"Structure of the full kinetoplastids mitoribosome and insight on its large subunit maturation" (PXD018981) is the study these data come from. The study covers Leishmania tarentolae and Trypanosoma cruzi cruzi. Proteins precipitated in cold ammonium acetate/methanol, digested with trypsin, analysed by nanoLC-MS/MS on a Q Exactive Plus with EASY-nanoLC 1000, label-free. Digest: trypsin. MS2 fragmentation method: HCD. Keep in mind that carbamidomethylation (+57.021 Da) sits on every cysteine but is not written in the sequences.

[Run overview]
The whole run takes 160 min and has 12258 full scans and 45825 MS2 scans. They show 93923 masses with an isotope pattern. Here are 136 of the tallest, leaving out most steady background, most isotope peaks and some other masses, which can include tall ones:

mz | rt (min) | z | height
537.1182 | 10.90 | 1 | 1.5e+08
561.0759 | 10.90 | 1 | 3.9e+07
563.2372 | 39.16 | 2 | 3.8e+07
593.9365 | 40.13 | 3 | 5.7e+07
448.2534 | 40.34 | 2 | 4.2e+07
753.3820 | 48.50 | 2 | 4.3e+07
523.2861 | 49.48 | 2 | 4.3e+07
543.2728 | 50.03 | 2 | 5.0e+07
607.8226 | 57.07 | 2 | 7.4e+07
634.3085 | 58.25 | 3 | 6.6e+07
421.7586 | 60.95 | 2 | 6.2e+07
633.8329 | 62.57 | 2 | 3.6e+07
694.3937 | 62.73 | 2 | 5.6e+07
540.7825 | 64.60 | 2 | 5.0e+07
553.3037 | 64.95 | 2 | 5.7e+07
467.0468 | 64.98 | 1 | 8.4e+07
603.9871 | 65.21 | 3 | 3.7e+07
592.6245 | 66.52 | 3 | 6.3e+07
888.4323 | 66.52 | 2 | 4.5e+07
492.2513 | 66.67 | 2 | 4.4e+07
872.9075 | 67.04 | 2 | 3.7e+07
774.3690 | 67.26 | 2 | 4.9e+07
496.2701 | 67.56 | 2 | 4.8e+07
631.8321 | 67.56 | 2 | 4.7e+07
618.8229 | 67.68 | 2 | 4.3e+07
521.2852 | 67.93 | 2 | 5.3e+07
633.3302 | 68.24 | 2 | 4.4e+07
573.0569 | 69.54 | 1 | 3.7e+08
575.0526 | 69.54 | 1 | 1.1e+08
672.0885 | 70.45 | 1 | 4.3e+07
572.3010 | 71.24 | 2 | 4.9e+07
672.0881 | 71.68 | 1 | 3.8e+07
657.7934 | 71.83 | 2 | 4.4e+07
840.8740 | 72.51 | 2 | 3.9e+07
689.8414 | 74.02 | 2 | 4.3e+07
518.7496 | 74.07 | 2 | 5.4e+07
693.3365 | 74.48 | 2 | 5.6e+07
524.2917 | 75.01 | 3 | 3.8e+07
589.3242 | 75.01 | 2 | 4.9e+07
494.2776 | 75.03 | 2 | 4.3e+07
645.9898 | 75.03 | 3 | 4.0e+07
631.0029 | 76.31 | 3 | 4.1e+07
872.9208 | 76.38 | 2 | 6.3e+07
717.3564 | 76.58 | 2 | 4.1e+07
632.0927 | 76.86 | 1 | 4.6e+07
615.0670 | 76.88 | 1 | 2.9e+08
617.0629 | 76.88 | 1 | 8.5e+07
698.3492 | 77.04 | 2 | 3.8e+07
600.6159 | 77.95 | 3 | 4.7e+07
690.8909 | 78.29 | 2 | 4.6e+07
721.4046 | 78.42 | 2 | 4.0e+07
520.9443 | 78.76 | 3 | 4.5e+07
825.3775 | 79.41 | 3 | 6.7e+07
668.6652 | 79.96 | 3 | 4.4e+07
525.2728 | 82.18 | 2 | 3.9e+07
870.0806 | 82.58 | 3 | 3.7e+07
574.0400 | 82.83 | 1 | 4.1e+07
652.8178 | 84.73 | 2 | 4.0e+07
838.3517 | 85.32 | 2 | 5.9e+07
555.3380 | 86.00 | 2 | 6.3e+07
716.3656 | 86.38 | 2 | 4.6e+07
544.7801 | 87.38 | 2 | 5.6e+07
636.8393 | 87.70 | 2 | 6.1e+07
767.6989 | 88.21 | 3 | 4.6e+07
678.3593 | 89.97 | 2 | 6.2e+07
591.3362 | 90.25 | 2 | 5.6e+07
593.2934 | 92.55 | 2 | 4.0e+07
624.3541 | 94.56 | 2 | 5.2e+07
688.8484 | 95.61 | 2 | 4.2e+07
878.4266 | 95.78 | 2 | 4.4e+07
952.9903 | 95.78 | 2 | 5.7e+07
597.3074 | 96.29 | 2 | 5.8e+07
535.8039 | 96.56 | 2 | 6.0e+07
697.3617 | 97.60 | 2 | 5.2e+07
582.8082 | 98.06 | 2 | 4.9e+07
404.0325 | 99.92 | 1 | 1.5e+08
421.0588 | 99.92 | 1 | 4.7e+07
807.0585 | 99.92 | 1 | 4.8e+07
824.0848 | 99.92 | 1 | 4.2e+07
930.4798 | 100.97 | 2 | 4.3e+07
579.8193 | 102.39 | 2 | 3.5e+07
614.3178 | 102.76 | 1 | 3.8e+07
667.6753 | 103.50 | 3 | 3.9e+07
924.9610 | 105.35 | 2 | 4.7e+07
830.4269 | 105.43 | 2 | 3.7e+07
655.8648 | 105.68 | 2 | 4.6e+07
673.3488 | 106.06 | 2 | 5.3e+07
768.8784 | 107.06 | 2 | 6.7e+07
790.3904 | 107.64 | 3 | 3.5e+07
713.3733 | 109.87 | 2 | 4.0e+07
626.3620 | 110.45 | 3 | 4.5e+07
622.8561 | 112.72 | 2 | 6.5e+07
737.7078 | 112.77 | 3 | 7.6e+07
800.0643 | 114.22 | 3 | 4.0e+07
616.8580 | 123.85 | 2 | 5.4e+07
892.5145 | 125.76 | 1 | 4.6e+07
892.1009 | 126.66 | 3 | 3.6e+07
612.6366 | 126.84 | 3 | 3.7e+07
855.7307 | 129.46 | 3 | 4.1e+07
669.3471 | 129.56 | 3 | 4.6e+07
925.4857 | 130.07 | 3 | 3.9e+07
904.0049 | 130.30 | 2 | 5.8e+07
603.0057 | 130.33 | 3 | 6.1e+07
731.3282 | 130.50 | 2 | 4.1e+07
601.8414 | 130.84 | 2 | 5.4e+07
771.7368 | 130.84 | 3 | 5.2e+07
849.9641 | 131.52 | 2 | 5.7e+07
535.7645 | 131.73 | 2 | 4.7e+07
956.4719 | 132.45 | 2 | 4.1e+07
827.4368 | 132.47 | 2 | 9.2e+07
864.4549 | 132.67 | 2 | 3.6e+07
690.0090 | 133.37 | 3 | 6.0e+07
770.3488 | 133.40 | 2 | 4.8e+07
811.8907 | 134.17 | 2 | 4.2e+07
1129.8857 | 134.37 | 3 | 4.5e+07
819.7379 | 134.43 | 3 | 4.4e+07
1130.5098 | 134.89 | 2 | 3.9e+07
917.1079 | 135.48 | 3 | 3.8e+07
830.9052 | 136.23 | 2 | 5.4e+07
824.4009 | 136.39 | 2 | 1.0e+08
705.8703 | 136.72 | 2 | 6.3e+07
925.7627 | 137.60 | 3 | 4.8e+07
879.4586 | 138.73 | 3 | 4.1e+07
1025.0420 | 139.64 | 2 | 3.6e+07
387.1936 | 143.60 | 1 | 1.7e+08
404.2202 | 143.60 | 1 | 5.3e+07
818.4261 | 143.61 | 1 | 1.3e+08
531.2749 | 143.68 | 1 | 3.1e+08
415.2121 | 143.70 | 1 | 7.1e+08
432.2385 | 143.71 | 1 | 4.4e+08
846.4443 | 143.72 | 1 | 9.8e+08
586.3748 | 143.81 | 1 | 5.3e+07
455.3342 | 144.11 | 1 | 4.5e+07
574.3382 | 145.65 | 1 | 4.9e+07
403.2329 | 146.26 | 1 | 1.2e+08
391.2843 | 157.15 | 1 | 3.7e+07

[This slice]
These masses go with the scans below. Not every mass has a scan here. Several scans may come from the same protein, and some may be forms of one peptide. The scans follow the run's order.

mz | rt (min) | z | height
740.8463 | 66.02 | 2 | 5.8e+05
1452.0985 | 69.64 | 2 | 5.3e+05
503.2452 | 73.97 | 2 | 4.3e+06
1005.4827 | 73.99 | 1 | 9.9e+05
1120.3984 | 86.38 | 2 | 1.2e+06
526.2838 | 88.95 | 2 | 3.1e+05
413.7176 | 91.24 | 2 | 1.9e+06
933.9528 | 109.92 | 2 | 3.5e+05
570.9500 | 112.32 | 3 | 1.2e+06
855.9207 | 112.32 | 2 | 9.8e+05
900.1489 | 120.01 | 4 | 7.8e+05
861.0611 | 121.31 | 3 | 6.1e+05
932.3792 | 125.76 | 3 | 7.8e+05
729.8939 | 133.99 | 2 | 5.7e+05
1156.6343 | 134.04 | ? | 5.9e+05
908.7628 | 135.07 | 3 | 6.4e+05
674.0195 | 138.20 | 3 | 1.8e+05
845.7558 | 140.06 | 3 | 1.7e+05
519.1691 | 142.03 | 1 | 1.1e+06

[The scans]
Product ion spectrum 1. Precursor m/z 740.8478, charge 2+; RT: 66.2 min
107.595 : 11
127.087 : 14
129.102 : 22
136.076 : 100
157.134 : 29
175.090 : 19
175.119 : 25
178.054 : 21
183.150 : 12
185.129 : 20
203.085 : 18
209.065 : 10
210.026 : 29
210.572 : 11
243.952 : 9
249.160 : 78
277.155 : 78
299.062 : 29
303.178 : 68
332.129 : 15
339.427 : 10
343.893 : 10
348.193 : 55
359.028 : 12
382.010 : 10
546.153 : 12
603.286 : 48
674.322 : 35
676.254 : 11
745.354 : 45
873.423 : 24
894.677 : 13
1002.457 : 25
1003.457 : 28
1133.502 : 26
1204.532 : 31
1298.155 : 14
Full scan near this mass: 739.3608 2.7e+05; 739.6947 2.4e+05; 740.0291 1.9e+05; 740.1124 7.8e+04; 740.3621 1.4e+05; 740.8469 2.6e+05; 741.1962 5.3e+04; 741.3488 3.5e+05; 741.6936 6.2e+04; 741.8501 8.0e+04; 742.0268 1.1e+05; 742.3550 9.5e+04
Peak identities:
ion	m/z
y1 +R	175.119
y2 +Q	303.178
y5 +GQD	603.286
y6 +A	674.322
y7 +A	745.354
y8 +Q	873.423
y9 +E	1002.457
y10 +M	1133.502
y11 +A	1204.532
b2 +YL	277.155
b3 +A	348.193
a2	249.160
internal-LA-CO	157.134
internal-AM-CO	175.090
internal-LA	185.129
internal-AM	203.085
internal-AME	332.129
imm. Y	136.076
y9 13C	1003.457
Sequence: YLAMEQAAGQDQR [confident]
From: Pre-mRNA-splicing factor Syf1/CRNKL1-like C-terminal HAT-repeats domain-containing protein (LtaPh_3644200, A0A640KV53)

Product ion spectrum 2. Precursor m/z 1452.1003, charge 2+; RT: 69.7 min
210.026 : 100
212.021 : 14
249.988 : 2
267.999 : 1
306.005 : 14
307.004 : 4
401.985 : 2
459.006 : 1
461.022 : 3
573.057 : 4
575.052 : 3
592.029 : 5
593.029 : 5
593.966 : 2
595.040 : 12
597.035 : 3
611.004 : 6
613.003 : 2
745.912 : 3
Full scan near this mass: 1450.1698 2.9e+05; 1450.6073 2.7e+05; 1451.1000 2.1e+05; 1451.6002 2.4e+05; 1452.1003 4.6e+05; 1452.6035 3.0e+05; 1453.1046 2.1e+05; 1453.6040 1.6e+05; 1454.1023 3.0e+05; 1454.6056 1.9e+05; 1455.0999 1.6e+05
Peak identities: nothing assigned
Sequence: unassigned

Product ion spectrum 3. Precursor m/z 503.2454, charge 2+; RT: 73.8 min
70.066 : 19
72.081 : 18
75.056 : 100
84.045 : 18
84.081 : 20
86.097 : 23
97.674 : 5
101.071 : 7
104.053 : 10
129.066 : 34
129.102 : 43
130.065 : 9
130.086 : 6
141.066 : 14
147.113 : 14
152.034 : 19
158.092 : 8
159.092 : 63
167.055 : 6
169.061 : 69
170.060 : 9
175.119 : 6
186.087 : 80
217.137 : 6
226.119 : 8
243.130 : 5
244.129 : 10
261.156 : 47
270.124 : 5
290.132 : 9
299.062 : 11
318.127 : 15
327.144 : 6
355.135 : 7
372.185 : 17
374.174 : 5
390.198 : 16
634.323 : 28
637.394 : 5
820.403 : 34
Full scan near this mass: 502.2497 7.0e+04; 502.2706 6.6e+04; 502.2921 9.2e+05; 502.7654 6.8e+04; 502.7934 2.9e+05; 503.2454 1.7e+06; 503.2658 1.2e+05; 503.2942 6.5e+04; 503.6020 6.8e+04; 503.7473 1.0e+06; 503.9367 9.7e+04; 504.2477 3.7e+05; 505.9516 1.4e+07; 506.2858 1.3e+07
Peak identities:
ion	m/z
y1 +K	147.113
y2 +N	261.156
y3 +E	390.198
y5 +ML	634.323
y6 +W	820.403
b2 +GQ	186.087
y1-H2O	129.102
y1-NH3	130.086
y2-NH3	244.129
y3-H2O	372.185
b2-NH3	169.061
a2	158.092
internal-WM-CO	290.132
internal-WM	318.127
internal-MLE	374.174
imm. E-H2O	84.045
imm. K-NH3	84.081
imm. L/I	86.097
imm. Q	101.071
imm. M	104.053
imm. W	159.092
Sequence: GQWMLENK [confident]
From: Uncharacterized protein (LtaPh_1405600, A0A640KBY1)

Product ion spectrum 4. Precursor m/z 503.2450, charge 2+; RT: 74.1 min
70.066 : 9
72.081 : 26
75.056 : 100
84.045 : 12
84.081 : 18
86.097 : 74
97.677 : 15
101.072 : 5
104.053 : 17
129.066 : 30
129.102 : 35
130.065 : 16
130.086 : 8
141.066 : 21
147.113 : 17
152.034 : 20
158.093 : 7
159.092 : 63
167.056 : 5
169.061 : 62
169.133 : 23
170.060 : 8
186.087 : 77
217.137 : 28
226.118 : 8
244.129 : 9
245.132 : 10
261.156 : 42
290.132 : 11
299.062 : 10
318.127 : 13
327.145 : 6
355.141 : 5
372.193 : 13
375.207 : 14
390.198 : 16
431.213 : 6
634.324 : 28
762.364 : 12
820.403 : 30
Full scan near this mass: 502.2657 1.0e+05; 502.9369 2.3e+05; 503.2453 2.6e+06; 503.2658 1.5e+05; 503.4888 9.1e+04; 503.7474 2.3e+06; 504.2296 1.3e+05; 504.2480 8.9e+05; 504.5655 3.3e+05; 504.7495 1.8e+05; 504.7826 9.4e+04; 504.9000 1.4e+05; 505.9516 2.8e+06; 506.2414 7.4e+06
Same precursor as scan 3 and at about the same time. The peaks in common include scan 3's b2, y1, y2, y3, y5 and y6.
Peak identities:
ion	m/z
y1 +K	147.113
y2 +N	261.156
y3 +E	390.198
y5 +ML	634.324
y6 +W	820.403
b2 +GQ	186.087
y1-H2O	129.102
y1-NH3	130.086
y2-NH3	244.129
b2-NH3	169.061
b3-NH3	355.141
a2	158.093
internal-ML-CO	217.137
internal-ML	245.132
internal-WM-CO	290.132
internal-WM	318.127
internal-WML	431.213
imm. E-H2O	84.045
imm. K-NH3	84.081
imm. L/I	86.097
imm. Q	101.072
imm. M	104.053
imm. W	159.092
Sequence: GQWMLENK [confident]
From: Uncharacterized protein (LtaPh_1405600, A0A640KBY1)

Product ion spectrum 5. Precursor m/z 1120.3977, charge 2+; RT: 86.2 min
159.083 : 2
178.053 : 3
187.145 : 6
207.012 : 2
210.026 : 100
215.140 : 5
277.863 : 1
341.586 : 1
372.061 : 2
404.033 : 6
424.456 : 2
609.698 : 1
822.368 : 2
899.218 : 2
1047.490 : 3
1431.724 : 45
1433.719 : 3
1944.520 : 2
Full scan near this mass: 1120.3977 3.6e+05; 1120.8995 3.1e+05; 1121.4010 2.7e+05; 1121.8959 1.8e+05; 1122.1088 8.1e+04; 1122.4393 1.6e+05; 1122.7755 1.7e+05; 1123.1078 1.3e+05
Peak identities: nothing assigned
Sequence: no peptide assigned

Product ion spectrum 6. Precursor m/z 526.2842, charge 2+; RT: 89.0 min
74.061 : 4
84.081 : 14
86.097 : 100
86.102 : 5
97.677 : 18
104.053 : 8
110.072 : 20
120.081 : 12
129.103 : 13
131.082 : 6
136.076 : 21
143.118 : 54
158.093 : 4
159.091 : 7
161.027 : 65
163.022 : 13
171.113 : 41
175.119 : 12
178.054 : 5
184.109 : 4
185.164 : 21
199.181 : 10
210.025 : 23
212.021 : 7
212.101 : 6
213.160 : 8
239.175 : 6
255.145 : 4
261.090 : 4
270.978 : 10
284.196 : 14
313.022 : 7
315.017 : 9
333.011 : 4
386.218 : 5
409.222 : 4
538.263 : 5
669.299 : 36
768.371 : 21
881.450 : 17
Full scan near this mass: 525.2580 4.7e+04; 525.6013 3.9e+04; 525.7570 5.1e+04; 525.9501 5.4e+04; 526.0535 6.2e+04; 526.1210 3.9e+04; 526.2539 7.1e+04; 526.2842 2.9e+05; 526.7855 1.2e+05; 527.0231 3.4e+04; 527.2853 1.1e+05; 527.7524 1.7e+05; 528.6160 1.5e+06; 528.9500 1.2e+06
Peak identities:
ion	m/z
y1 +R	175.119
y3 +YA	409.222
y4 +E	538.263
y5 +M	669.299
y6 +V	768.371
y7 +L	881.450
b2 +AV	171.113
b3 +L	284.196
y1-NH3	158.093
a2	143.118
internal-VL-CO	185.164
internal-VL	213.160
internal-ME	261.090
imm. L/I	86.097
imm. M	104.053
imm. Y	136.076
Sequence: AVLVMEYAR [confident]
From: Pre-mRNA-splicing factor Syf1/CRNKL1-like C-terminal HAT-repeats domain-containing protein (LtaPh_3644200, A0A640KV53)

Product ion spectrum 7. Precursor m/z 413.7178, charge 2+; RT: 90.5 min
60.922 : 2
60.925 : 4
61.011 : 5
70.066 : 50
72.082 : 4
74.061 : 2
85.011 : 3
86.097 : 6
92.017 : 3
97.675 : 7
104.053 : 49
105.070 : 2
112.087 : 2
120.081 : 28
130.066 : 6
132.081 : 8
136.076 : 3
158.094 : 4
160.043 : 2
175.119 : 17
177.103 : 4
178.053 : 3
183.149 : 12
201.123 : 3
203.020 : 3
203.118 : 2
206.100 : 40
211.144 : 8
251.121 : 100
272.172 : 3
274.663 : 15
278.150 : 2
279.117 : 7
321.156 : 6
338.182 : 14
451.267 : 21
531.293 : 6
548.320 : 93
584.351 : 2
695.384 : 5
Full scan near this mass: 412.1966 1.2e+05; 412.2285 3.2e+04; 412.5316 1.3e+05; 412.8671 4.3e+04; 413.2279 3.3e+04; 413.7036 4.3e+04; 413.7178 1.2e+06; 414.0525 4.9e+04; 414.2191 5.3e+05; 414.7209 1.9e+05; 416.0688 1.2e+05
Peak identities: nothing assigned
Sequence: no peptide assigned

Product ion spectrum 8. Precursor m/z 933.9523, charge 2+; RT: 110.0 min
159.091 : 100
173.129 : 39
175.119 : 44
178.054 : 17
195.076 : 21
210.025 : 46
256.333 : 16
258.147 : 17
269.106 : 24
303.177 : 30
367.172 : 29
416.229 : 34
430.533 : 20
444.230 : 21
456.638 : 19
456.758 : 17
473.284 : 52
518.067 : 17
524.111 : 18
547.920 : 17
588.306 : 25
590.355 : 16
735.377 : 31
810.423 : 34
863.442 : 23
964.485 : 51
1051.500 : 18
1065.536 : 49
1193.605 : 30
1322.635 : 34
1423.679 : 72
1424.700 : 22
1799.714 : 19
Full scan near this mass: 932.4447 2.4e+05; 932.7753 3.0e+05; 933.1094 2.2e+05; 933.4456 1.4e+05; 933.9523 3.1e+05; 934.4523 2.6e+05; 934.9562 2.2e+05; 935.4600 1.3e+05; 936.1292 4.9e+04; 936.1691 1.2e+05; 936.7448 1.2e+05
Peak identities:
ion	m/z
y1 +R	175.119
y2 +Q	303.177
y4 +AV	473.284
y5 +D	588.306
y6 +F	735.377
y7 +Q	863.442
y8 +T	964.485
y9 +T	1065.536
y10 +Q	1193.605
y11 +E	1322.635
y12 +T	1423.679
b3 +SLG	258.147
b4 +W	444.230
a2	173.129
a4	416.229
imm. W	159.091
Sequence: SLGWTEQTTQFDAVQR [confident]
From: Pre-mRNA-splicing factor Syf1/CRNKL1-like C-terminal HAT-repeats domain-containing protein (LtaPh_3644200, A0A640KV53)

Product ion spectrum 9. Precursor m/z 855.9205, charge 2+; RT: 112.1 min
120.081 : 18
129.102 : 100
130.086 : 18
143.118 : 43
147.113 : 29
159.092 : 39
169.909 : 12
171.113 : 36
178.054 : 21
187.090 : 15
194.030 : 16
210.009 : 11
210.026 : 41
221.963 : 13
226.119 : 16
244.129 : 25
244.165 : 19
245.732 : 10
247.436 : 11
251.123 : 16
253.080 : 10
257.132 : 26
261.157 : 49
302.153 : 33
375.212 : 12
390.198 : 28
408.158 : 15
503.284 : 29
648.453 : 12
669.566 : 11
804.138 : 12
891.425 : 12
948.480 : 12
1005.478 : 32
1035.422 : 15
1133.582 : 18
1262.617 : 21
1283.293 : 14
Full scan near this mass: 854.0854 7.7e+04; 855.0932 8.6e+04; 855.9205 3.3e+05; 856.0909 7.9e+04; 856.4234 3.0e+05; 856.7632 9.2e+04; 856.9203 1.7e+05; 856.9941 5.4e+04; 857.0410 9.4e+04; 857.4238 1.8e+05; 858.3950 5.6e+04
Relative to scan 3, the neutral mass is about 705.35 Da heavier. The peaks in common include scan 3's y1, y2 and y3. Moved by the same mass: that scan's b2 to 891.425 (b8 here).
Peak identities:
ion	m/z
y1 +K	147.113
y2 +N	261.157
y3 +E	390.198
y4 +L	503.284
y8	1005.478
y9 +K	1133.582
y10 +E	1262.617
b2 +GI	171.113
b3 +M	302.153
b8	891.425
y1-H2O	129.102
y1-NH3	130.086
y2-NH3	244.129
a2	143.118
internal-MFE	408.158
imm. F	120.081
imm. W	159.092
Sequence: GIMFEKGQWMLENK [confident]
From: Uncharacterized protein (LtaPh_1405600, A0A640KBY1)

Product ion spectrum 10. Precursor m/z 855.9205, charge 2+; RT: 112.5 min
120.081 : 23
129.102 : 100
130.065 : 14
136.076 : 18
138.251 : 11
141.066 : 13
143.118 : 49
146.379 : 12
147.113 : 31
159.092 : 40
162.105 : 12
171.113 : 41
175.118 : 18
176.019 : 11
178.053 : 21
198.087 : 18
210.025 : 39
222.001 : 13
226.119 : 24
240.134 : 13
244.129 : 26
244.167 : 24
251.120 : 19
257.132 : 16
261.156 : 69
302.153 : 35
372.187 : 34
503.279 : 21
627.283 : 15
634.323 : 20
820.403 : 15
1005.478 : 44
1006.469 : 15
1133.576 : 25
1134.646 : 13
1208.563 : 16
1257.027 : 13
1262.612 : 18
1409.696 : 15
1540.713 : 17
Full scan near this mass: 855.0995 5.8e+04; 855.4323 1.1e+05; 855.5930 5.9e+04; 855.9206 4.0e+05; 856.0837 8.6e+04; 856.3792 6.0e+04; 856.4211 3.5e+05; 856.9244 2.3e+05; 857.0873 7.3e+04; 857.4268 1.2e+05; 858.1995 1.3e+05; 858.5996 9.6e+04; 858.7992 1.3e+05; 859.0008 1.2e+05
The same precursor as scan 9 and at about the same time. Shared peaks include scan 9's b2, b3, y1, y2, y4, y8, y9 and y10.
Peak identities:
ion	m/z
y1 +K	147.113
y2 +N	261.156
y4 +LE	503.279
y5 +M	634.323
y6 +W	820.403
y8 +GQ	1005.478
y9 +K	1133.576
y10 +E	1262.612
y11 +F	1409.696
b2 +GI	171.113
b3 +M	302.153
b10	1208.563
y1-H2O	129.102
y2-NH3	244.129
y3-H2O	372.187
a2	143.118
imm. F	120.081
imm. W	159.092
Sequence: GIMFEKGQWMLENK [confident]
From: Uncharacterized protein (LtaPh_1405600, A0A640KBY1)

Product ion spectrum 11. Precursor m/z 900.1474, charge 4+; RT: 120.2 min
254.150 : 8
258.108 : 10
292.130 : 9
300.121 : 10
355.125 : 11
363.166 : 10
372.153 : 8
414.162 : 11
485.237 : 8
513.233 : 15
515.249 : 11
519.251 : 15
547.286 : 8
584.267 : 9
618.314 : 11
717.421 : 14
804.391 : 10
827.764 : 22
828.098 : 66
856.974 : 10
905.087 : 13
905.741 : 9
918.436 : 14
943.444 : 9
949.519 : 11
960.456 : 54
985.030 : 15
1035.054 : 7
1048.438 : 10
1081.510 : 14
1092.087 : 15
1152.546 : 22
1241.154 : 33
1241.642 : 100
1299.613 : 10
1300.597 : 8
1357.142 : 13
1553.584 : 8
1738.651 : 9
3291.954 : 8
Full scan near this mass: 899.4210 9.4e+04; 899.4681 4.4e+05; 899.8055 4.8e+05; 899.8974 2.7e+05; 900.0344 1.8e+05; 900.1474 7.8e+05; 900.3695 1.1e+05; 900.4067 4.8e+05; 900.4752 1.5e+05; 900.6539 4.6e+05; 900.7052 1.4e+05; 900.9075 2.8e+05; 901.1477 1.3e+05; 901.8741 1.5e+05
Peak identities: nothing assigned
Sequence: unidentified

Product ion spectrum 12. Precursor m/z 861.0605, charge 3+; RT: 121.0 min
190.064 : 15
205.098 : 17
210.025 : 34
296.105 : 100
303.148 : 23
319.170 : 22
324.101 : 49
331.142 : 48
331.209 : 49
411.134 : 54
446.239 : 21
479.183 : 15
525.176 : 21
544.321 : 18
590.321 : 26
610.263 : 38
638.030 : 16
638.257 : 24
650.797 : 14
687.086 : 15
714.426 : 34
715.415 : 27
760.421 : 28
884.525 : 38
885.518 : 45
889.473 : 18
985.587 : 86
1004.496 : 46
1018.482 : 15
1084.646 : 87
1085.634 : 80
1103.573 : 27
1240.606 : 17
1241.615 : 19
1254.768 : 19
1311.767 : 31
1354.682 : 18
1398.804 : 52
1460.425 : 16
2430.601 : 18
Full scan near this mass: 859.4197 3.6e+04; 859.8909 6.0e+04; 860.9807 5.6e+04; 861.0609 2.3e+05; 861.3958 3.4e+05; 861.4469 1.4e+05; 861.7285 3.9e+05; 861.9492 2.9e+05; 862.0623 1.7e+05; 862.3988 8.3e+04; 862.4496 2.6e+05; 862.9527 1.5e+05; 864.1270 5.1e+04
Peak identities: nothing assigned
Sequence: no reliable match

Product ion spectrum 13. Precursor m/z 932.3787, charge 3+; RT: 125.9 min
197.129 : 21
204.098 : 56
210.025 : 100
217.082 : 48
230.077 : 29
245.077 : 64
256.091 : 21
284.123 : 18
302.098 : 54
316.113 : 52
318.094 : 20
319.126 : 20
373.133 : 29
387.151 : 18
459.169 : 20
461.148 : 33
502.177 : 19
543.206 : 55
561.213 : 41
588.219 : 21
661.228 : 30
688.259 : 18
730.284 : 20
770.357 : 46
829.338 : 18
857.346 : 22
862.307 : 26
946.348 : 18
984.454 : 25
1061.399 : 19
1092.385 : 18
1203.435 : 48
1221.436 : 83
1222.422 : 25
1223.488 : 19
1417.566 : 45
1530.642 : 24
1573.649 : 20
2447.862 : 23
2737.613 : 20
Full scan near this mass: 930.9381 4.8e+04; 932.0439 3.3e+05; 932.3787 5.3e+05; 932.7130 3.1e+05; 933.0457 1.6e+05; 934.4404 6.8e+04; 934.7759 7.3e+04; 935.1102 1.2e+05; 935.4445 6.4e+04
Peak identities: nothing assigned
Sequence: unidentified

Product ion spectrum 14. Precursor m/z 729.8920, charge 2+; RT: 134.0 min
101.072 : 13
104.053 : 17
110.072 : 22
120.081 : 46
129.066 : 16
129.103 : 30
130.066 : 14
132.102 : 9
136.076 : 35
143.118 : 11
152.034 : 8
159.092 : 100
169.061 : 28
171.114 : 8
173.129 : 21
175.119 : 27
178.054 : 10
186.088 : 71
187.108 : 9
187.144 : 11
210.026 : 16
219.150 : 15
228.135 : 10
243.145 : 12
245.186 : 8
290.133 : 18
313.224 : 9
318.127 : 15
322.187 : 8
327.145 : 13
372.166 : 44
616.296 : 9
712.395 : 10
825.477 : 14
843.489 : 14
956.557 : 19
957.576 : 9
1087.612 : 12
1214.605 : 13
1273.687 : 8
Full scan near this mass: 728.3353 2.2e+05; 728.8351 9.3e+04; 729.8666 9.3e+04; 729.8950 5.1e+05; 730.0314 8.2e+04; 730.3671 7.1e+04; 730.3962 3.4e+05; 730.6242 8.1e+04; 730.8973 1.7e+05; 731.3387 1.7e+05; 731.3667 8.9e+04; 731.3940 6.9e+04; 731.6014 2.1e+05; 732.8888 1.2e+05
Against scan 3, this peptide measures about 453.29 Da heavier. The peaks in common include scan 3's b2. Shifted by that mass: that scan's y3 to 843.489 (y8 here), y5 to 1087.612 (y10 here), y6 to 1273.687 (y11 here).
Peak identities:
ion	m/z
y1 +I	132.102
y2 +I	245.186
y8	843.489
y10 +ML	1087.612
y11 +W	1273.687
b2 +GQ	186.088
b3 +W	372.166
b5 +ML	616.296
b11	1214.605
y8-H2O	825.477
b2-NH3	169.061
internal-LG-CO	143.118
internal-LG	171.114
internal-LGG	228.135
internal-NK	243.145
internal-WM-CO	290.133
internal-WM	318.127
imm. Q	101.072
imm. M	104.053
imm. W	159.092
Sequence: GQWMLENKLGGII [probable]
From: Uncharacterized protein (LtaPh_1405600, A0A640KBY1)

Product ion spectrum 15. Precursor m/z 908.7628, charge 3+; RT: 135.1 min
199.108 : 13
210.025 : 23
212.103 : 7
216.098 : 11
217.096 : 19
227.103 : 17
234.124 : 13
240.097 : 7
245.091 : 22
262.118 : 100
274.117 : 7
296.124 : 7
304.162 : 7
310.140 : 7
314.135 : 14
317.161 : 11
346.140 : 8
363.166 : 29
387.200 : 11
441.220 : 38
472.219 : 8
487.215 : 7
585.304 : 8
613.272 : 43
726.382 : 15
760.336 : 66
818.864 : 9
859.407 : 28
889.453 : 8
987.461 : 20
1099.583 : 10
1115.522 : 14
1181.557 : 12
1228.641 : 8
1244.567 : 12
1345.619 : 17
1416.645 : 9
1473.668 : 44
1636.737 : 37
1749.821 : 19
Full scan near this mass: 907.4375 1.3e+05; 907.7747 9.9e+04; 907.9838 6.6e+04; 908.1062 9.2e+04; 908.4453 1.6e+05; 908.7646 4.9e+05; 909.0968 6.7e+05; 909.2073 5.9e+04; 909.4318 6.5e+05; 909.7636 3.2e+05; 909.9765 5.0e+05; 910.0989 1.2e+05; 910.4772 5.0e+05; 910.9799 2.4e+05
Peak identities:
ion	m/z
y2 +ER	304.162
y3 +H	441.220
y5 +GD	613.272
y6 +F	760.336
y7 +V	859.407
y8 +Q	987.461
y9 +Q	1115.522
y10 +E	1244.567
y11 +T	1345.619
y12 +A	1416.645
y13 +G	1473.668
y14 +Y	1636.737
y14++	818.864
y15 +L	1749.821
y20++	1181.557
b2 +FN	262.118
b3 +T	363.166
b2-NH3	245.091
b3-NH3	346.140
a2	234.124
internal-TP	199.108
internal-NT	216.098
internal-PE	227.103
internal-SW	274.117
internal-PES-H2O	296.124
internal-PES	314.135
internal-SWL	387.200
internal-TEQQ	487.215
internal-PESWLL	726.382
Sequence: FNTPESWLLYGATEQQVFGDHER [confident]
From: Pre-mRNA-splicing factor Syf1/CRNKL1-like C-terminal HAT-repeats domain-containing protein (LtaPh_3644200, A0A640KV53)

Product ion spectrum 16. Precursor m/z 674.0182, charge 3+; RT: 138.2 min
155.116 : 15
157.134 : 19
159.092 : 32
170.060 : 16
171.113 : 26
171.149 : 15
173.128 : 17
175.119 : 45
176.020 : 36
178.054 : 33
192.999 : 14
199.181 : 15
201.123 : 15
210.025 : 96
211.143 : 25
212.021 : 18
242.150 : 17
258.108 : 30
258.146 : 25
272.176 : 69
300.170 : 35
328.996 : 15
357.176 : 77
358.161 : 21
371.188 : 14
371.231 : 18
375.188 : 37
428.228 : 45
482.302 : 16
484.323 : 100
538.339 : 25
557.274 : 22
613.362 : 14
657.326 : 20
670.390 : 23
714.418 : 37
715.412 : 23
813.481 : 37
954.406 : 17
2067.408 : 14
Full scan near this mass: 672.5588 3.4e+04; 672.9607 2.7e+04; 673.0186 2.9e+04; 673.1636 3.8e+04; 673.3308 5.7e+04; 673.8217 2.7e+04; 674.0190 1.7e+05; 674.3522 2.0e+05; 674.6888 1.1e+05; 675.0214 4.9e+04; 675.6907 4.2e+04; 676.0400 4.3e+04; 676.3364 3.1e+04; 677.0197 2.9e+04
Peak identities: nothing assigned
Sequence: no confident match

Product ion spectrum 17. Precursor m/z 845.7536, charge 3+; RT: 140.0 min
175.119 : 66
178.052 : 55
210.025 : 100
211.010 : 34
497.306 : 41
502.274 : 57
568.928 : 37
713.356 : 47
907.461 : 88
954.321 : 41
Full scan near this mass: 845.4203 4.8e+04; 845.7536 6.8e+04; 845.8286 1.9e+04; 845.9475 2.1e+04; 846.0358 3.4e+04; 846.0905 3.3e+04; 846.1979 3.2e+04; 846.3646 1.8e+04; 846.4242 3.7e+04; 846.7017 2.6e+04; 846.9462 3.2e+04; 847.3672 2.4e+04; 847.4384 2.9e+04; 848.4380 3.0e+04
Peak identities:
ion	m/z
y1 +R	175.119
y4 +AQQ	502.274
b7	713.356
b9 +PP	907.461
Sequence: WLAGDAVPPCAYALAALYEAQQR isolated at M+1 [possible]
From: Pre-mRNA-splicing factor Syf1/CRNKL1-like C-terminal HAT-repeats domain-containing protein (LtaPh_3644200, A0A640KV53), if the peptide is right

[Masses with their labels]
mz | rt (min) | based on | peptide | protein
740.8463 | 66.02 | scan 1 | YLAMEQAAGQDQR | Pre-mRNA-splicing factor Syf1/CRNKL1-like C-terminal HAT-repeats domain-containing protein (A0A640KV53)
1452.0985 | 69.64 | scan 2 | no label | -
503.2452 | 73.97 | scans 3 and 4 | GQWMLENK | Uncharacterized protein (A0A640KBY1)
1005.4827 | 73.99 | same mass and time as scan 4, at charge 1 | GQWMLENK | Uncharacterized protein (A0A640KBY1)
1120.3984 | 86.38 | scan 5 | no label | -
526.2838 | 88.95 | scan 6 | AVLVMEYAR | Pre-mRNA-splicing factor Syf1/CRNKL1-like C-terminal HAT-repeats domain-containing protein (A0A640KV53)
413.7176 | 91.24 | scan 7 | no label | -
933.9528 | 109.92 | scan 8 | SLGWTEQTTQFDAVQR | Pre-mRNA-splicing factor Syf1/CRNKL1-like C-terminal HAT-repeats domain-containing protein (A0A640KV53)
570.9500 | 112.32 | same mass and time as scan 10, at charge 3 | GIMFEKGQWMLENK | Uncharacterized protein (A0A640KBY1)
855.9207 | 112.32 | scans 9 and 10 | GIMFEKGQWMLENK | Uncharacterized protein (A0A640KBY1)
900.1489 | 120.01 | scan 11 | no label | -
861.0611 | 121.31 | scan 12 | no label | -
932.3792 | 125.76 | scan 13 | no label | -
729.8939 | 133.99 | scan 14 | GQWMLENKLGGII | Uncharacterized protein (A0A640KBY1)
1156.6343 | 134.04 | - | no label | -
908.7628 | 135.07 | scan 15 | FNTPESWLLYGATEQQVFGDHER | Pre-mRNA-splicing factor Syf1/CRNKL1-like C-terminal HAT-repeats domain-containing protein (A0A640KV53)
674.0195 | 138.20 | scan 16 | no label | -
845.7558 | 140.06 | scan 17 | WLAGDAVPPCAYALAALYEAQQR isolated at M+1 (only a guess) | Pre-mRNA-splicing factor Syf1/CRNKL1-like C-terminal HAT-repeats domain-containing protein (A0A640KV53), if the peptide is right
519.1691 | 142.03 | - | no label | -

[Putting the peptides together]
- Scans 1, 6, 8 and 15: 4 peptides of Pre-mRNA-splicing factor Syf1/CRNKL1-like C-terminal HAT-repeats domain-containing protein (LtaPh_3644200, A0A640KV53). These scans cover residues 165-177, 223-245, 425-433 and 760-775 of its 824 residues. Scan 17 may belong here too.
- Scans 3, 4, 9, 10 and 14: 3 peptides of Uncharacterized protein (LtaPh_1405600, A0A640KBY1). These scans cover residues 108-126 of its 126 residues.